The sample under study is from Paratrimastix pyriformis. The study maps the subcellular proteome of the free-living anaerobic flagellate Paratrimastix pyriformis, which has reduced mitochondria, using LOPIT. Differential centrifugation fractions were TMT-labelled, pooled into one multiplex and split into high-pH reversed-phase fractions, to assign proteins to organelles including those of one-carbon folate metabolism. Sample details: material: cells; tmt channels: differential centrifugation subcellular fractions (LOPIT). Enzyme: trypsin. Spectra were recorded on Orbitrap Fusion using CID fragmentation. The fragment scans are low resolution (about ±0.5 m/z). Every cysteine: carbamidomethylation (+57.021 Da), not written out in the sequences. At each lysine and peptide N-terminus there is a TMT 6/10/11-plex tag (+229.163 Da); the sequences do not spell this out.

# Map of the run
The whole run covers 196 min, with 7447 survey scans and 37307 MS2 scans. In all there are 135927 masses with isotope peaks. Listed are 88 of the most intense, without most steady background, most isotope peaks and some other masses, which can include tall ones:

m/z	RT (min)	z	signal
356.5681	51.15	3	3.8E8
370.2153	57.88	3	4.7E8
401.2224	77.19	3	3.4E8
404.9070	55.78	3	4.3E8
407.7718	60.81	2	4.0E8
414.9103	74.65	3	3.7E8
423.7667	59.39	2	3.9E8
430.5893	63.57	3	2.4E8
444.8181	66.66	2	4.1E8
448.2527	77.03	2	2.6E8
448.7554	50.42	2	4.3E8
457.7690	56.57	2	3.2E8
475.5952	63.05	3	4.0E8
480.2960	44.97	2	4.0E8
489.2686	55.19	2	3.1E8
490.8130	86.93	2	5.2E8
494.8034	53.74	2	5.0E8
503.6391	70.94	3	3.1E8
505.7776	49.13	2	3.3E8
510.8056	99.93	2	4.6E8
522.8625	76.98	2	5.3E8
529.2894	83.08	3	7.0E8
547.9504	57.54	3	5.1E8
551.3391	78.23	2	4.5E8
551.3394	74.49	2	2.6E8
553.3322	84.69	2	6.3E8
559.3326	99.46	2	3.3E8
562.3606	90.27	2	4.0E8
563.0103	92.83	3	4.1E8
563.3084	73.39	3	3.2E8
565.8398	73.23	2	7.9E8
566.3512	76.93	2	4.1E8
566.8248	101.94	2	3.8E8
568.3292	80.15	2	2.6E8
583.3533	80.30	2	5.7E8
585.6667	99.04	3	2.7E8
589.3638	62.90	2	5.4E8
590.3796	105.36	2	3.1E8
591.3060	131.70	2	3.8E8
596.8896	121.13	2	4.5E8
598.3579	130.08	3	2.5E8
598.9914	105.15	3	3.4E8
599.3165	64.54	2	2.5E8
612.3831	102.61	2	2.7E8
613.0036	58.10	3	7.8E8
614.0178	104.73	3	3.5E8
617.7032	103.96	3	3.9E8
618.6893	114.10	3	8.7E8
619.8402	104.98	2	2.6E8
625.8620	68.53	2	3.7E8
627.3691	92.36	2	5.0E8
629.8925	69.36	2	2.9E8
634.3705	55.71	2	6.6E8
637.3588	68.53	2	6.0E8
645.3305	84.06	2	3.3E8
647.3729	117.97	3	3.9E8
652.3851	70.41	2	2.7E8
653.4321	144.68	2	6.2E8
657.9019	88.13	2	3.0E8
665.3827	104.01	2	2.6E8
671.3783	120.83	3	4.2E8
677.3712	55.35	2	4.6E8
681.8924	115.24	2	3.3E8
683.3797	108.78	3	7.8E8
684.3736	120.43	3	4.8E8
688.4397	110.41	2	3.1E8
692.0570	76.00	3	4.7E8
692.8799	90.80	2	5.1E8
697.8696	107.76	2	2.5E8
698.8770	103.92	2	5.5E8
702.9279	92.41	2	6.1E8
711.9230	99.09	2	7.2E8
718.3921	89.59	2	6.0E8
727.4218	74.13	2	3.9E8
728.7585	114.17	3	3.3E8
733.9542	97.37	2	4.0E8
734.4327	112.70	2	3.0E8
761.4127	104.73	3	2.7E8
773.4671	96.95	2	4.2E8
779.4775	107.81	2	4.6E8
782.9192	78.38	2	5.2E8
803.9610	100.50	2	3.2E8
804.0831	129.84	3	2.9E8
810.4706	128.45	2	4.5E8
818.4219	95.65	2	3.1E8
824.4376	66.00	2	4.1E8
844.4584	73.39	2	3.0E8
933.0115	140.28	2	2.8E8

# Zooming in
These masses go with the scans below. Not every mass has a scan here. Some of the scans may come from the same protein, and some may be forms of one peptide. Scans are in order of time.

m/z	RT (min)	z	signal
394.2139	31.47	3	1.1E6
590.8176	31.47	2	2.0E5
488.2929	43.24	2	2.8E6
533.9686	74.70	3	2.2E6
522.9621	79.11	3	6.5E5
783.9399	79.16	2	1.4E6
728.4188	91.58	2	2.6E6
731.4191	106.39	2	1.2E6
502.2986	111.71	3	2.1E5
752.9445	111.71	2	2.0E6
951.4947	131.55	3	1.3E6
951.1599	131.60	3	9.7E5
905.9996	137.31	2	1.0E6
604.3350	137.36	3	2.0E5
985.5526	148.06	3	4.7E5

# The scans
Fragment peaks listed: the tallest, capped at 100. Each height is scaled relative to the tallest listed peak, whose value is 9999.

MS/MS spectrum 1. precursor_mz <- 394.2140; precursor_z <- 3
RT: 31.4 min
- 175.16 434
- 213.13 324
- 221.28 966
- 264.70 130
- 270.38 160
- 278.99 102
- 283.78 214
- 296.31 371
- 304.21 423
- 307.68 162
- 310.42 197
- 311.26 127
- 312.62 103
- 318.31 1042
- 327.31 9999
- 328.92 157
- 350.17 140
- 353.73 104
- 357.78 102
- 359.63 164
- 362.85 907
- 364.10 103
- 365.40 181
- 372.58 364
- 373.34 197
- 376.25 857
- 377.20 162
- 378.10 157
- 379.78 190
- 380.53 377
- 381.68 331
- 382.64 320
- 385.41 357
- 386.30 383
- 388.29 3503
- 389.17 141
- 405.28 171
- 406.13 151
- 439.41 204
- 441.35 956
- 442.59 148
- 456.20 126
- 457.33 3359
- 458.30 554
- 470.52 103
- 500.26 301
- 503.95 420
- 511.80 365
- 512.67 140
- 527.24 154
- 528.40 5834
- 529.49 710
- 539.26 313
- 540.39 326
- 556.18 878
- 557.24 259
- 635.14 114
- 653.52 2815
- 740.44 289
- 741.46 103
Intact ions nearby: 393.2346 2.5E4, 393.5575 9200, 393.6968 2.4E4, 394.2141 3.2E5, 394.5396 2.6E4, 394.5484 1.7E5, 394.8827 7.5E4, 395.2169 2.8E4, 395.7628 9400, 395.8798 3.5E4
What it could be:
#1 GVAAPDHER (confident)
Assignments:
ion	m/z
y5++	327.31
b4+	528.40
precursor-H2O+++	388.29
b3+	457.33
y5+	653.52
y5-H2O++	318.31
y3++	221.28
y3+	441.35
y6++	362.85
y4+	556.18
b4+ 13C	529.49
b3+ 13C	458.30
y1+	175.16
y2+	304.21
b8++	503.95
b2+	386.30
y4-NH3+	539.26
b6+	740.44
y4+ 13C	557.24
b6+ 13C	741.46

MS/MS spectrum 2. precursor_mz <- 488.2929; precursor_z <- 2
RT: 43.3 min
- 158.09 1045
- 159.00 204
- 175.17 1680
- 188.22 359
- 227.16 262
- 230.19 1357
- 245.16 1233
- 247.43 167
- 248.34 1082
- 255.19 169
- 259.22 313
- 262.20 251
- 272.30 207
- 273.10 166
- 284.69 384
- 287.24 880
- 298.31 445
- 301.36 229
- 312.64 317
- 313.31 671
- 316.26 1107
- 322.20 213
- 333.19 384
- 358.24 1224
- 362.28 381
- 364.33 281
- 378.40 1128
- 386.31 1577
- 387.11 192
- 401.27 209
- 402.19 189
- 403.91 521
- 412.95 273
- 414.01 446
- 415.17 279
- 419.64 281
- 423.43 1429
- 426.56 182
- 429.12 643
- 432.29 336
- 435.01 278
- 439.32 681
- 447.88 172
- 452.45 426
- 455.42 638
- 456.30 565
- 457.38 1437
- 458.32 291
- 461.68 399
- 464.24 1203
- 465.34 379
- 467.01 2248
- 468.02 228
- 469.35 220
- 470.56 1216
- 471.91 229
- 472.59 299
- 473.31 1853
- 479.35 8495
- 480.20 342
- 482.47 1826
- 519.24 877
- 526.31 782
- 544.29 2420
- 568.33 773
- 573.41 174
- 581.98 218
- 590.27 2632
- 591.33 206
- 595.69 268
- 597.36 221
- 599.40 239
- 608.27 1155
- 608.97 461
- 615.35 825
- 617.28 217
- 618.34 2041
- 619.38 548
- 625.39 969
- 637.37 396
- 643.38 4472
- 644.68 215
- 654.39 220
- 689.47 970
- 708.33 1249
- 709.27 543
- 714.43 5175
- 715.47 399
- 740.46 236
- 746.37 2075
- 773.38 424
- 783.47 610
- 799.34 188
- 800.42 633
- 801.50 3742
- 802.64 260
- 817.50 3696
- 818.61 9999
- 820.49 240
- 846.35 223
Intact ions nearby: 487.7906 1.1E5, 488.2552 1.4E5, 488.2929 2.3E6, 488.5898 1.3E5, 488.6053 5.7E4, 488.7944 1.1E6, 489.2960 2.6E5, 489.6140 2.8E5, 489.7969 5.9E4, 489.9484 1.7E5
What it could be:
#1 GVASVASR (confident)
Assignments:
ion	m/z
precursor-H2O++	479.35
b6+	714.43
b5+	643.38
b7+	801.50
y6+	590.27
b4+	544.29
y1+	175.17
b2+	386.31
b3+	457.38
y2-NH3+	245.16
a2+	358.24
y3-NH3+	316.26
y1-NH3+	158.09
y7+	689.47
b5-H2O+	625.39
b1+	287.24
y5+	519.24
b4-H2O+	526.31
b3-H2O+	439.32
b7-H2O+	783.47
b6+ 13C	715.47
y3+	333.19
y4+	432.29
a1+	259.22
b3+ 13C	458.32
b7+ 13C	802.64
y2+	262.20
y6+ 13C	591.33
b2+ 13C	387.11

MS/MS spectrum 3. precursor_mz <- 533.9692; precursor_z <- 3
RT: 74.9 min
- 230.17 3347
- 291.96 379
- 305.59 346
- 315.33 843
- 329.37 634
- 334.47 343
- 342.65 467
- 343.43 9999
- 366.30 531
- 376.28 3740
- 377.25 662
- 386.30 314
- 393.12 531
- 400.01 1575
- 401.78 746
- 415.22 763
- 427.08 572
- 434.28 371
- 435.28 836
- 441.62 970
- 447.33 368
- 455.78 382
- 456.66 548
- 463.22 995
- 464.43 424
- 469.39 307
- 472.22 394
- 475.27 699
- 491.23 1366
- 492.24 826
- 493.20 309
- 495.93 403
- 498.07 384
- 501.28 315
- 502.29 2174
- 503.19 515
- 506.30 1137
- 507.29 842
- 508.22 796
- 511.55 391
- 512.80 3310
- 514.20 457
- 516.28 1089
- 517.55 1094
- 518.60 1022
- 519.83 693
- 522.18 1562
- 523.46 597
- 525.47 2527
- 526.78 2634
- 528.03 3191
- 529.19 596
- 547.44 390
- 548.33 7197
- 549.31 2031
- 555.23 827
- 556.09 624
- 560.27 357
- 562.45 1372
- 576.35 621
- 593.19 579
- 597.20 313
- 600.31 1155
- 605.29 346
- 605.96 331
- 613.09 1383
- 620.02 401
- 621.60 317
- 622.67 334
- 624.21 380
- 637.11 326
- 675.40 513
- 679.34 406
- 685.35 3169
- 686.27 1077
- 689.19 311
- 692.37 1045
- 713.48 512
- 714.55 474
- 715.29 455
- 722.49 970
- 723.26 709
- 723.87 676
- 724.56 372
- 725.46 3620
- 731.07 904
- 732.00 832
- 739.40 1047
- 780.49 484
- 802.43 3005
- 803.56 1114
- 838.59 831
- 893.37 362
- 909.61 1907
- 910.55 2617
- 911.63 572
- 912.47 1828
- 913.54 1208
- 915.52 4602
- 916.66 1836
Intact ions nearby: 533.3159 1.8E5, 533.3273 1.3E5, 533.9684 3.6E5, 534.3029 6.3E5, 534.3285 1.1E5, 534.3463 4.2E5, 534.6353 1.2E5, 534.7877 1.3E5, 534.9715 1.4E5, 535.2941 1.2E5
What it could be:
#1 GIEAMAIHGDK (confident)
Assignments:
ion	m/z
y4++	343.43
y3+	548.33
b7+	915.52
y1+	376.28
precursor-H2O+++	528.03
y4+	685.35
b6+	802.43
b8++	526.78
y3+ 13C	549.31
b7+ 13C	916.66
y5++	400.01
b10++	613.09
y2+	491.23
b4+	600.31
b6+ 13C	803.56
y4+ 13C	686.27
y6++	435.28
b9++	555.23
y1+ 13C	377.25

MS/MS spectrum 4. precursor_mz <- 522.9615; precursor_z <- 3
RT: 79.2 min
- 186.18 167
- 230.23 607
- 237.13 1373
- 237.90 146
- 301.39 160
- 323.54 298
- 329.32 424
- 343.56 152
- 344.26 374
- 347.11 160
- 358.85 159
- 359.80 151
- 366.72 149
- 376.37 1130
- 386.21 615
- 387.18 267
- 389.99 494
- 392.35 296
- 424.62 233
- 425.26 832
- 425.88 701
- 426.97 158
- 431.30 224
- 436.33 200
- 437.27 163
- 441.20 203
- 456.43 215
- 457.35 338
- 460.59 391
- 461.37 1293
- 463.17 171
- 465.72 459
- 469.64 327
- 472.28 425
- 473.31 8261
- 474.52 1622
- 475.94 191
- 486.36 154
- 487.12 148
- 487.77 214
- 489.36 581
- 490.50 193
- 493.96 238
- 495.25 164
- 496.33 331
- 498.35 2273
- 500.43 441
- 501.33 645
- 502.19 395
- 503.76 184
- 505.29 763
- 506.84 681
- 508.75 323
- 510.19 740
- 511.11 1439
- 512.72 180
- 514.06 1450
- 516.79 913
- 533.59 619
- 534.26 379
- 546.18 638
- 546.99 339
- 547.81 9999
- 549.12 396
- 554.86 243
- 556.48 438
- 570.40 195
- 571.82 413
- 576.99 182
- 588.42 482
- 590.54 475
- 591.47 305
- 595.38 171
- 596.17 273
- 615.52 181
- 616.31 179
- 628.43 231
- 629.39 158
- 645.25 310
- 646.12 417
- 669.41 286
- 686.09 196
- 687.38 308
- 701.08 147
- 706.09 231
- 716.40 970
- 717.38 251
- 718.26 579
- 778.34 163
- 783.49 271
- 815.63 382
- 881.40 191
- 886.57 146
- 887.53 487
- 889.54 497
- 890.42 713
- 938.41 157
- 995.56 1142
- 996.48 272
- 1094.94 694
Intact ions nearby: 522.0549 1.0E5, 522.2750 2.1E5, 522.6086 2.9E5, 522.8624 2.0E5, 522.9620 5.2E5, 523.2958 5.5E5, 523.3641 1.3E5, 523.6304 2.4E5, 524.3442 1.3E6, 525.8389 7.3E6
What it could be:
#1 NTCIYGGVPK (confident)
Assignments:
ion	m/z
b8++	547.81
y2+	473.31
b7++	498.35
y2++	237.13
b7+	995.56
y1+	376.37
y6++	425.26
b1+	344.26
b7+ 13C	996.48

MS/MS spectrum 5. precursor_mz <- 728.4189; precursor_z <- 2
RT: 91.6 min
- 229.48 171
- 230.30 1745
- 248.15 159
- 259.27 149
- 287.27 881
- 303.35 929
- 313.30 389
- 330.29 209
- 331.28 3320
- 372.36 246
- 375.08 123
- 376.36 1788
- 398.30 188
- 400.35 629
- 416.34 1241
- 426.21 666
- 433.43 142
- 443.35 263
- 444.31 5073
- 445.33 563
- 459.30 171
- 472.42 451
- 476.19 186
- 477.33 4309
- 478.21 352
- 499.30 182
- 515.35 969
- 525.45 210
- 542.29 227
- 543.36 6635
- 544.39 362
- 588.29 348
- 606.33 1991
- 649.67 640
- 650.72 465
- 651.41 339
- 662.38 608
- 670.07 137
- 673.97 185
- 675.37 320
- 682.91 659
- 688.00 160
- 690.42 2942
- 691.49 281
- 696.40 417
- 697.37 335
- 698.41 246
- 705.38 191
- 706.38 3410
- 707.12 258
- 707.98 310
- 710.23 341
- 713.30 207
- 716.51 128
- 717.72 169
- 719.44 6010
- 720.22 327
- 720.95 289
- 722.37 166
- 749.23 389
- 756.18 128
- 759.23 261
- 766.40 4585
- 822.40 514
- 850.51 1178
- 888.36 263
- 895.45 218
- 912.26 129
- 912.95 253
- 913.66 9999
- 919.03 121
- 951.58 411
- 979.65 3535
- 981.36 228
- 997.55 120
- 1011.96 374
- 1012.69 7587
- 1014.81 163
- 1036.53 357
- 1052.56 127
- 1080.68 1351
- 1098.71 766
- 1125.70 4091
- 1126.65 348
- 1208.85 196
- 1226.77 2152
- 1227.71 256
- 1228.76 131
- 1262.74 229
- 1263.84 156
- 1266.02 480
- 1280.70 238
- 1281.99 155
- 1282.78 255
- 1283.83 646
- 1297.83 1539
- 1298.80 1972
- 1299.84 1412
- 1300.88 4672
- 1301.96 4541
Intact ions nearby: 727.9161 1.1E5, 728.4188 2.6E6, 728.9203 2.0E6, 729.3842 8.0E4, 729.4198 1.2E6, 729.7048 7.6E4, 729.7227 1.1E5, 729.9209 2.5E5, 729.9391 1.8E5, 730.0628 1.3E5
What it could be:
#1 TIVFCETK (confident)
Assignments:
ion	m/z
y5+	913.66
y6+	1012.69
b3+	543.36
precursor-H2O++	719.44
b2+	444.31
y4+	766.40
y2+	477.33
y7+	1125.70
b6+	979.65
b1+	331.28
b4+	690.42
y3+	606.33
y1+	376.36
b7+	1080.68
a2+	416.34
b5+	850.51
a3+	515.35
a1+	303.35
b2-H2O+	426.21
b2+ 13C	445.33
a6+	951.58
b3+ 13C	544.39
y2+ 13C	478.21
y7+ 13C	1126.65
b4+ 13C	691.49
y5-H2O+	895.45
b3-H2O+	525.45

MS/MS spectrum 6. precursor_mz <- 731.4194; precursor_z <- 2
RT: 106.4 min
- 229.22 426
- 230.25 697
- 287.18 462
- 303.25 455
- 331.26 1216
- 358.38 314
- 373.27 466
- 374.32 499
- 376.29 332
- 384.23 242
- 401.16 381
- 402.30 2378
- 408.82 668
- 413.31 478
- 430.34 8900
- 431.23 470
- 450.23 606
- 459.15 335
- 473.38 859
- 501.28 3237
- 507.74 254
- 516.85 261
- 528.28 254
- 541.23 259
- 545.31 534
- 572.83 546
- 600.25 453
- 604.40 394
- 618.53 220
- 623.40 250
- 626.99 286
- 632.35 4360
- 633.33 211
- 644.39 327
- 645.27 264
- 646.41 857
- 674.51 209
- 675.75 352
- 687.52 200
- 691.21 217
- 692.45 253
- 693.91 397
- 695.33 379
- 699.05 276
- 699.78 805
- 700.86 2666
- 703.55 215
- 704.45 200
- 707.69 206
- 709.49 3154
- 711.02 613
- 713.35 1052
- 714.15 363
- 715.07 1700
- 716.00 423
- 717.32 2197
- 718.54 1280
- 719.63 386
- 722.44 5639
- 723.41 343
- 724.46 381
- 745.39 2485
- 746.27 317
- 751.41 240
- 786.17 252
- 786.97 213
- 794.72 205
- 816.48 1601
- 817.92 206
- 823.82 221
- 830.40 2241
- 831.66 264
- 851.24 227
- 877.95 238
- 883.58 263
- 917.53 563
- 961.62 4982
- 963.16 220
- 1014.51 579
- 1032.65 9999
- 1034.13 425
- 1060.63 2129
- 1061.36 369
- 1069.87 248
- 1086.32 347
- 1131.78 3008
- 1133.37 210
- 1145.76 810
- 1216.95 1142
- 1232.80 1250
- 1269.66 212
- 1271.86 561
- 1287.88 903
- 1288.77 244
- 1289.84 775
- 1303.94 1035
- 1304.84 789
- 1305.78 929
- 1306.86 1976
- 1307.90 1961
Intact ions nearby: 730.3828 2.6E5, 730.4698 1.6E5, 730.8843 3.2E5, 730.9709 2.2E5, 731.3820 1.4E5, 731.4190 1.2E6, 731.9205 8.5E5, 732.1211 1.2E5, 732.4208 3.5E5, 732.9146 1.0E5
What it could be:
#1 TAVMIATDLAAR (confident)
Assignments:
ion	m/z
b8+	1032.65
y4+	430.34
precursor-H2O++	722.44
y9+	961.62
b4+	632.35
b3+	501.28
y11+	1131.78
b5+	745.39
b2+	402.30
y8+	830.40
y7+	717.32
y10+	1060.63
b6+	816.48
b1+	331.26
b10+	1216.95
b11+	1287.88
a3+	473.38
y6+	646.41
b9+	1145.76
b8-H2O+	1014.51
b7+	917.53
y5+	545.31
a2+	374.32
y4-NH3+	413.31
y4+ 13C	431.23
a1+	303.25
y2-NH3+	229.22
a4+	604.40
b5+ 13C	746.27
y5-NH3+	528.28
b11+ 13C	1288.77
b2-H2O+	384.23
b11-H2O+	1269.66
b4+ 13C	633.33

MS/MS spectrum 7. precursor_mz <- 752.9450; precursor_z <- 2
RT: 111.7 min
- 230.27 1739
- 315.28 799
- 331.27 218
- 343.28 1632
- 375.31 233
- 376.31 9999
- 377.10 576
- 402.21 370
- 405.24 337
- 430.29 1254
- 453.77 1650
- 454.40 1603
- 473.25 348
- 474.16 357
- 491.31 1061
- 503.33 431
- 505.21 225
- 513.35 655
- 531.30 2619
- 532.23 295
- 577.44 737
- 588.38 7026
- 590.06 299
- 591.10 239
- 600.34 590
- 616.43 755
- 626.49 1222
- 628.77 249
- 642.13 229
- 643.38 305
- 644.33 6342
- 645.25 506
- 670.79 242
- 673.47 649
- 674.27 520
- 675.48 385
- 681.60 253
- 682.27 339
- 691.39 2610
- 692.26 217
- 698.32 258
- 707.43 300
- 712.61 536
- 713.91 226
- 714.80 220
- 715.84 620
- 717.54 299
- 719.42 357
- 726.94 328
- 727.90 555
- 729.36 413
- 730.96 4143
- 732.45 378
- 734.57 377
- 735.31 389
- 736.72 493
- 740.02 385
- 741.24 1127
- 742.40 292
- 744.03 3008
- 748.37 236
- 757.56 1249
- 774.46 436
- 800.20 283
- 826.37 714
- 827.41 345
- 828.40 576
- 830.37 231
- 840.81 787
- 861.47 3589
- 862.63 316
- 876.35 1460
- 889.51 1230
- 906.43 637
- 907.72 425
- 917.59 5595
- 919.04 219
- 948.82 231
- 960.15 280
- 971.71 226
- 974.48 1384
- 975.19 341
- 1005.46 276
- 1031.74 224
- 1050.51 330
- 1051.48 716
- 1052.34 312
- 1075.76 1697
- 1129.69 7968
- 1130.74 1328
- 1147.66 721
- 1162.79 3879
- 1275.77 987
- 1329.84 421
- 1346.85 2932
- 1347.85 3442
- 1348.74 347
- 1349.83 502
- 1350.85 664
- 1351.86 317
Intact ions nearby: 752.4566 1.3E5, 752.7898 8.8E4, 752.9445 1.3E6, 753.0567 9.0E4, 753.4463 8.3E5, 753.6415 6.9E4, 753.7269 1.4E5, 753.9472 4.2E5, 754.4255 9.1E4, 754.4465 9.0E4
What it could be:
#1 LSTLLCPDK (confident)
Assignments:
ion	m/z
y1+	376.31
b8+	1129.69
y3+	588.38
b4+	644.33
b6+	917.59
y8+	1162.79
y5+	861.47
precursor-H2O++	744.03
b3+	531.30
y7+	1075.76
b1+	343.28
y6+	974.48
b8+ 13C	1130.74
b2+	430.29
b5+	757.56
a6+	889.51
b4-H2O+	626.49
y2+	491.31
a1+	315.28
a4+	616.43
b3-H2O+	513.35
b4+ 13C	645.25
a3+	503.33
y5+ 13C	862.63
b3+ 13C	532.23
y4+	748.37

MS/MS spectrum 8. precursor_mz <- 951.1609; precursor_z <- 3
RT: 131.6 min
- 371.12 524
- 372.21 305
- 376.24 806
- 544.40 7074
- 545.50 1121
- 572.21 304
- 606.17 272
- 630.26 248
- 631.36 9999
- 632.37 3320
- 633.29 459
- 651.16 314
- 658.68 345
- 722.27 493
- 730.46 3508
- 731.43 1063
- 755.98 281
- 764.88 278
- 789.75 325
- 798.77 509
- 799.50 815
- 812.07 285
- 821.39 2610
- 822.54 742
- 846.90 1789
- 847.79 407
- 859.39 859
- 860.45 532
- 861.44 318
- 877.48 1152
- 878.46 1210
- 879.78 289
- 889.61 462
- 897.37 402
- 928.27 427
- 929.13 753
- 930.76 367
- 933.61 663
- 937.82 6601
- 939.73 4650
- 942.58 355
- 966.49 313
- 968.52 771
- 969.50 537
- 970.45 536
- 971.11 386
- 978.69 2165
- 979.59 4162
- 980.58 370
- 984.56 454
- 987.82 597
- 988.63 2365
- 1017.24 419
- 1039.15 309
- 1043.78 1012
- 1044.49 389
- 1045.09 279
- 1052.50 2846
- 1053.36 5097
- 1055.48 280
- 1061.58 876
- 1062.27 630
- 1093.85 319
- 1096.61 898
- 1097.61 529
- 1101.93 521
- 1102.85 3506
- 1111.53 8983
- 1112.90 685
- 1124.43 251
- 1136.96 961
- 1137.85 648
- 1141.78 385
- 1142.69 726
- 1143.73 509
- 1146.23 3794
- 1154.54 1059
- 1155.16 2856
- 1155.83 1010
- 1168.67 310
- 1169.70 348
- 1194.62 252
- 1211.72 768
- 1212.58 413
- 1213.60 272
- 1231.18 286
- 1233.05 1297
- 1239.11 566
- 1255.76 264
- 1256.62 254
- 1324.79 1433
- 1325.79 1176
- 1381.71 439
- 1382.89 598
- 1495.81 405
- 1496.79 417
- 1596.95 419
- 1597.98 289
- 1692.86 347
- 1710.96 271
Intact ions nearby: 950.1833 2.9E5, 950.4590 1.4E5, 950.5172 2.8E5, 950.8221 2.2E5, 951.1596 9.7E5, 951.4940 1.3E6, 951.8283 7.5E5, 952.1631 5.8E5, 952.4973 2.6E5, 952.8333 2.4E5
What it could be:
#1 YSGGGAVFQDLGNTNYTFVSPAK (confident)
Assignments:
ion	m/z
y4+	631.36
b19++	1111.53
y3+	544.40
b16++	937.82
y5+	730.46
y4+ 13C	632.37
b18-H2O++	1052.50
b7+	821.39
y7+	978.69
b15-H2O++	846.90
b11+	1324.79
y14++	878.46
b11+ 13C	1325.79
y6+	877.48
y3+ 13C	545.50
y5+ 13C	731.43
b20++	1154.54
b9+	1096.61
b18++	1061.58
y1+	376.24
b8+	968.52
b10+	1211.72
b7+ 13C	822.54
b8+ 13C	969.50
b9+ 13C	1097.61
b6+	722.27
b12+	1381.71
b13+ 13C	1496.79
b10+ 13C	1212.58
b13+	1495.81
y8+	1141.78
y15++	942.58
b15-H2O+	1692.86
b15+	1710.96
y9+	1255.76
y9+ 13C	1256.62

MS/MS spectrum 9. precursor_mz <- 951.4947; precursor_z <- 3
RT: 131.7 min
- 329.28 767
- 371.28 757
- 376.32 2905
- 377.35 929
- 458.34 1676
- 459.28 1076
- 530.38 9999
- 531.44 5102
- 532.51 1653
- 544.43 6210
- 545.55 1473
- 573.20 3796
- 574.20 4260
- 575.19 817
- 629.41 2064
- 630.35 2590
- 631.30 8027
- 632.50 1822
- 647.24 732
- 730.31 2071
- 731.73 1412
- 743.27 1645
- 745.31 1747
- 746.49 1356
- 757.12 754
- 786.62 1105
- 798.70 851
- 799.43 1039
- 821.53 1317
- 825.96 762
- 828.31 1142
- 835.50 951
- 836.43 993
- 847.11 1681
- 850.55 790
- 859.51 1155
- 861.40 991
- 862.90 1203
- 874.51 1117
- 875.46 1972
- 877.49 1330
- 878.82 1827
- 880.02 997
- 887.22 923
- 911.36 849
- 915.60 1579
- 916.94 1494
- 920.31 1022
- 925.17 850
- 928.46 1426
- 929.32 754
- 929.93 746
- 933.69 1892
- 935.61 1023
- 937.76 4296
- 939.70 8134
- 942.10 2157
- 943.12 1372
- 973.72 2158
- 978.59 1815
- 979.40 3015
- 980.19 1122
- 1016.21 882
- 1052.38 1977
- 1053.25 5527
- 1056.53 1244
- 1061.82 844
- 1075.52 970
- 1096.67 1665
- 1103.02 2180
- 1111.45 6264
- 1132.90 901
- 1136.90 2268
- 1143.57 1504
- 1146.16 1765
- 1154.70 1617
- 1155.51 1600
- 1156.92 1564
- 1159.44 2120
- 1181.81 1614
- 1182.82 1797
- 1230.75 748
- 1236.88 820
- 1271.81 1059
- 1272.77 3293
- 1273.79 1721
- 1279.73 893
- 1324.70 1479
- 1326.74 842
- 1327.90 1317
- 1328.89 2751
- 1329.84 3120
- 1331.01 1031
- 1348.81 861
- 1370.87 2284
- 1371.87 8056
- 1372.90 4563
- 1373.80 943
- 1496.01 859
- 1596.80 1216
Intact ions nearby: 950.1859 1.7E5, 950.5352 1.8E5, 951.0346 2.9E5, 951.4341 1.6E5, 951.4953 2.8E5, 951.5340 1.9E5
What it could be:
#1 YSGGGAVFQDLGNTNYTFVSPAK at M+1 (probable)
Assignments:
ion	m/z
y4+	631.30
b19++	1111.45
y3+	544.43
b16++	937.76
y1+	376.32
y5+	730.31
y14++	878.82
y7+	978.59
b15-H2O++	847.11
b9+	1096.67
b20++	1154.70
b11+	1324.70
y3+ 13C	545.55
y6+	877.49
b14+	1596.80
y6-H2O+	859.51
y1+ 13C	377.35
y16++	1016.21
b18++	1061.82

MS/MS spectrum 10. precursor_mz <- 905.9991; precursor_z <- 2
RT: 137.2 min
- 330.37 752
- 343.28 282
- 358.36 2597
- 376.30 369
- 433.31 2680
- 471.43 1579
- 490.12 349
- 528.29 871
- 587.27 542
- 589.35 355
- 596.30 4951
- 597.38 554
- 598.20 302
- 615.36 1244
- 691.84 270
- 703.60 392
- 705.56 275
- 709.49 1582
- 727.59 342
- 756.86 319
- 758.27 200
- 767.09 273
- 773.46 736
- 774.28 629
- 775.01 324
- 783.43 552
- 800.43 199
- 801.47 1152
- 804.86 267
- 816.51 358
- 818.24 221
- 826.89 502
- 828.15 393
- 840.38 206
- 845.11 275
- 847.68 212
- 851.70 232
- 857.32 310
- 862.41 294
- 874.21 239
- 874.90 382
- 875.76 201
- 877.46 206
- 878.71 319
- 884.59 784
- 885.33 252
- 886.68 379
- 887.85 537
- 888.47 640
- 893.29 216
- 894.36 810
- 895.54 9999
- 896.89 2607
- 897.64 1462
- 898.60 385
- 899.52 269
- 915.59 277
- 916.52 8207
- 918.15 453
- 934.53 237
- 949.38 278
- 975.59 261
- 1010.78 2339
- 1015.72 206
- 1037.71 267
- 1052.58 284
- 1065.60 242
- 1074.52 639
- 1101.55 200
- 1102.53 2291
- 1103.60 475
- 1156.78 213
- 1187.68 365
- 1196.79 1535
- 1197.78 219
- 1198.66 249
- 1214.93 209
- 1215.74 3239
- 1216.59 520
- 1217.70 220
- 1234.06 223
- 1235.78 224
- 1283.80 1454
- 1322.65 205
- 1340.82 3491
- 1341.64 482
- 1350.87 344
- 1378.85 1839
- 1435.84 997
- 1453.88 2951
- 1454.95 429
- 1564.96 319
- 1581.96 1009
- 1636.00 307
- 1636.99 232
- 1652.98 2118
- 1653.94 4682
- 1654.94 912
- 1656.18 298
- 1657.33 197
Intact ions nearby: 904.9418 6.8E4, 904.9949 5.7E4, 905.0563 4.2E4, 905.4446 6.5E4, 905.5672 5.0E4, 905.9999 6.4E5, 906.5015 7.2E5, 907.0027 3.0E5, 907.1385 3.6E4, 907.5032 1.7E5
What it could be:
#1 QLGSWDWIYGK (confident)
Assignments:
ion	m/z
y5+	895.54
b6+	916.52
y3+	596.30
y9+	1340.82
b8+	1215.74
y10+	1453.88
y2+	433.31
precursor-H2O++	896.89
b1+	358.36
y6+	1010.78
b7+	1102.53
b9+	1378.85
y4+	709.49
b2+	471.43
y7+	1196.79
y8+	1283.80
b4+	615.36
b5+	801.47
b10+	1435.84
b3+	528.29
a1+	330.37
b8+ 13C	1216.59
y9+ 13C	1341.64
b7+ 13C	1103.60
y10+ 13C	1454.95
y1+	376.30
b8-NH3+	1198.66

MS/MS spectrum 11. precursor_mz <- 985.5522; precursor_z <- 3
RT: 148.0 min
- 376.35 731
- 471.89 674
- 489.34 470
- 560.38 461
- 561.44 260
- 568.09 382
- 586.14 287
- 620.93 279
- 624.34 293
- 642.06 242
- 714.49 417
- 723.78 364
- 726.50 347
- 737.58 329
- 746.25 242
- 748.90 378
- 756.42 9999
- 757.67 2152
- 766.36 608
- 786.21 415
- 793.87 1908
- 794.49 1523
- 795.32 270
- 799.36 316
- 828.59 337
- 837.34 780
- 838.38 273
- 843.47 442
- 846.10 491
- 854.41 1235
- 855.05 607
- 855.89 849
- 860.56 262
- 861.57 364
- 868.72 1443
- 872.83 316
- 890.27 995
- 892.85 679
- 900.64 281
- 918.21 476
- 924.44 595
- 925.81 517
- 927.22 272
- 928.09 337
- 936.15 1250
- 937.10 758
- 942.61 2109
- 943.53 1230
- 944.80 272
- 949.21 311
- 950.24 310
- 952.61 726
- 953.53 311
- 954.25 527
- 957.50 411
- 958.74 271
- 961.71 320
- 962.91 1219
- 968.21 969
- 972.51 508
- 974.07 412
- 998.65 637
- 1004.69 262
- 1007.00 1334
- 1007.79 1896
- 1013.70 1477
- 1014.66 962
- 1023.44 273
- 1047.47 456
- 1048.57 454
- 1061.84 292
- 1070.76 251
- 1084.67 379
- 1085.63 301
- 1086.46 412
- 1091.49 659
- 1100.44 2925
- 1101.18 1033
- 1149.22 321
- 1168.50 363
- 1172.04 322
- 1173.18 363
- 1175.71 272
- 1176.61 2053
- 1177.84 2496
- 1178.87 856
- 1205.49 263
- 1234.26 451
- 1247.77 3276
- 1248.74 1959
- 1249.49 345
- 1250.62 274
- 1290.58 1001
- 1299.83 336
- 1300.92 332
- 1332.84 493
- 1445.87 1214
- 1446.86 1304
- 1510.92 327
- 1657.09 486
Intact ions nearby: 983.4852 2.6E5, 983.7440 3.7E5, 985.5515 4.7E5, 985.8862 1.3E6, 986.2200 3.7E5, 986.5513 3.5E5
What it could be:
#1 ATIAQEGFEAPTPIQSAAWPVALK (confident)
Assignments:
ion	m/z
y5+	756.42
b10+	1247.77
b19++	1100.44
y6+	942.61
b9+	1176.61
b10+ 13C	1248.74
y7+	1013.70
b18++	1007.00
b12+ 13C	1446.86
b16++	936.15
y14++	854.41
y6+ 13C	943.53
b12+	1445.87
b23++	1290.58
y15++	890.27
y7+ 13C	1014.66
y1+	376.35
y2+	489.34
y3+	560.38
b6+	843.47
b5+	714.49
y8+	1084.67
y10+	1299.83
y10+ 13C	1300.92
y8+ 13C	1085.63
b7+	900.64

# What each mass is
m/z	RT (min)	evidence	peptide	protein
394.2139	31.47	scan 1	GVAAPDHER	lipoate--protein ligase (A0ABQ8UK84)
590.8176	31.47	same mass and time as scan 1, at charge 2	GVAAPDHER	lipoate--protein ligase (A0ABQ8UK84)
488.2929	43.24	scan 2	GVASVASR	lipoate--protein ligase (A0ABQ8UK84)
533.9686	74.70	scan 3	GIEAMAIHGDK	RNA helicase (A0ABQ8UH38)
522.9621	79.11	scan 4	NTCIYGGVPK	RNA helicase (A0ABQ8UH38)
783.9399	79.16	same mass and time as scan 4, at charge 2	NTCIYGGVPK	RNA helicase (A0ABQ8UH38)
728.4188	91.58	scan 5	TIVFCETK	RNA helicase (A0ABQ8UH38)
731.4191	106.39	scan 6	TAVMIATDLAAR	RNA helicase (A0ABQ8UH38)
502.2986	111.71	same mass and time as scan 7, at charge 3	LSTLLCPDK	lipoate--protein ligase (A0ABQ8UK84)
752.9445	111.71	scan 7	LSTLLCPDK	lipoate--protein ligase (A0ABQ8UK84)
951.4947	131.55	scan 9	YSGGGAVFQDLGNTNYTFVSPAK at M+1	lipoate--protein ligase (A0ABQ8UK84)
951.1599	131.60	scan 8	YSGGGAVFQDLGNTNYTFVSPAK	lipoate--protein ligase (A0ABQ8UK84)
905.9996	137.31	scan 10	QLGSWDWIYGK	lipoate--protein ligase (A0ABQ8UK84)
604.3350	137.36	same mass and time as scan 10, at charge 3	QLGSWDWIYGK	lipoate--protein ligase (A0ABQ8UK84)
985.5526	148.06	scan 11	ATIAQEGFEAPTPIQSAAWPVALK	RNA helicase (A0ABQ8UH38)

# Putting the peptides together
- Scans 1, 2, 7, 8, 9 and 10: 5 peptides of lipoate--protein ligase (PAPYR_4362, A0ABQ8UK84). These scans cover residues 138-160, 224-232, 239-246, 257-265 and 306-316 of its 432 residues.
- Scans 3, 4, 5, 6 and 11: 5 peptides of RNA helicase (PAPYR_6959, A0ABQ8UH38). These scans cover residues 407-430, 498-507, 651-658, 672-682 and 699-710 of its 838 residues.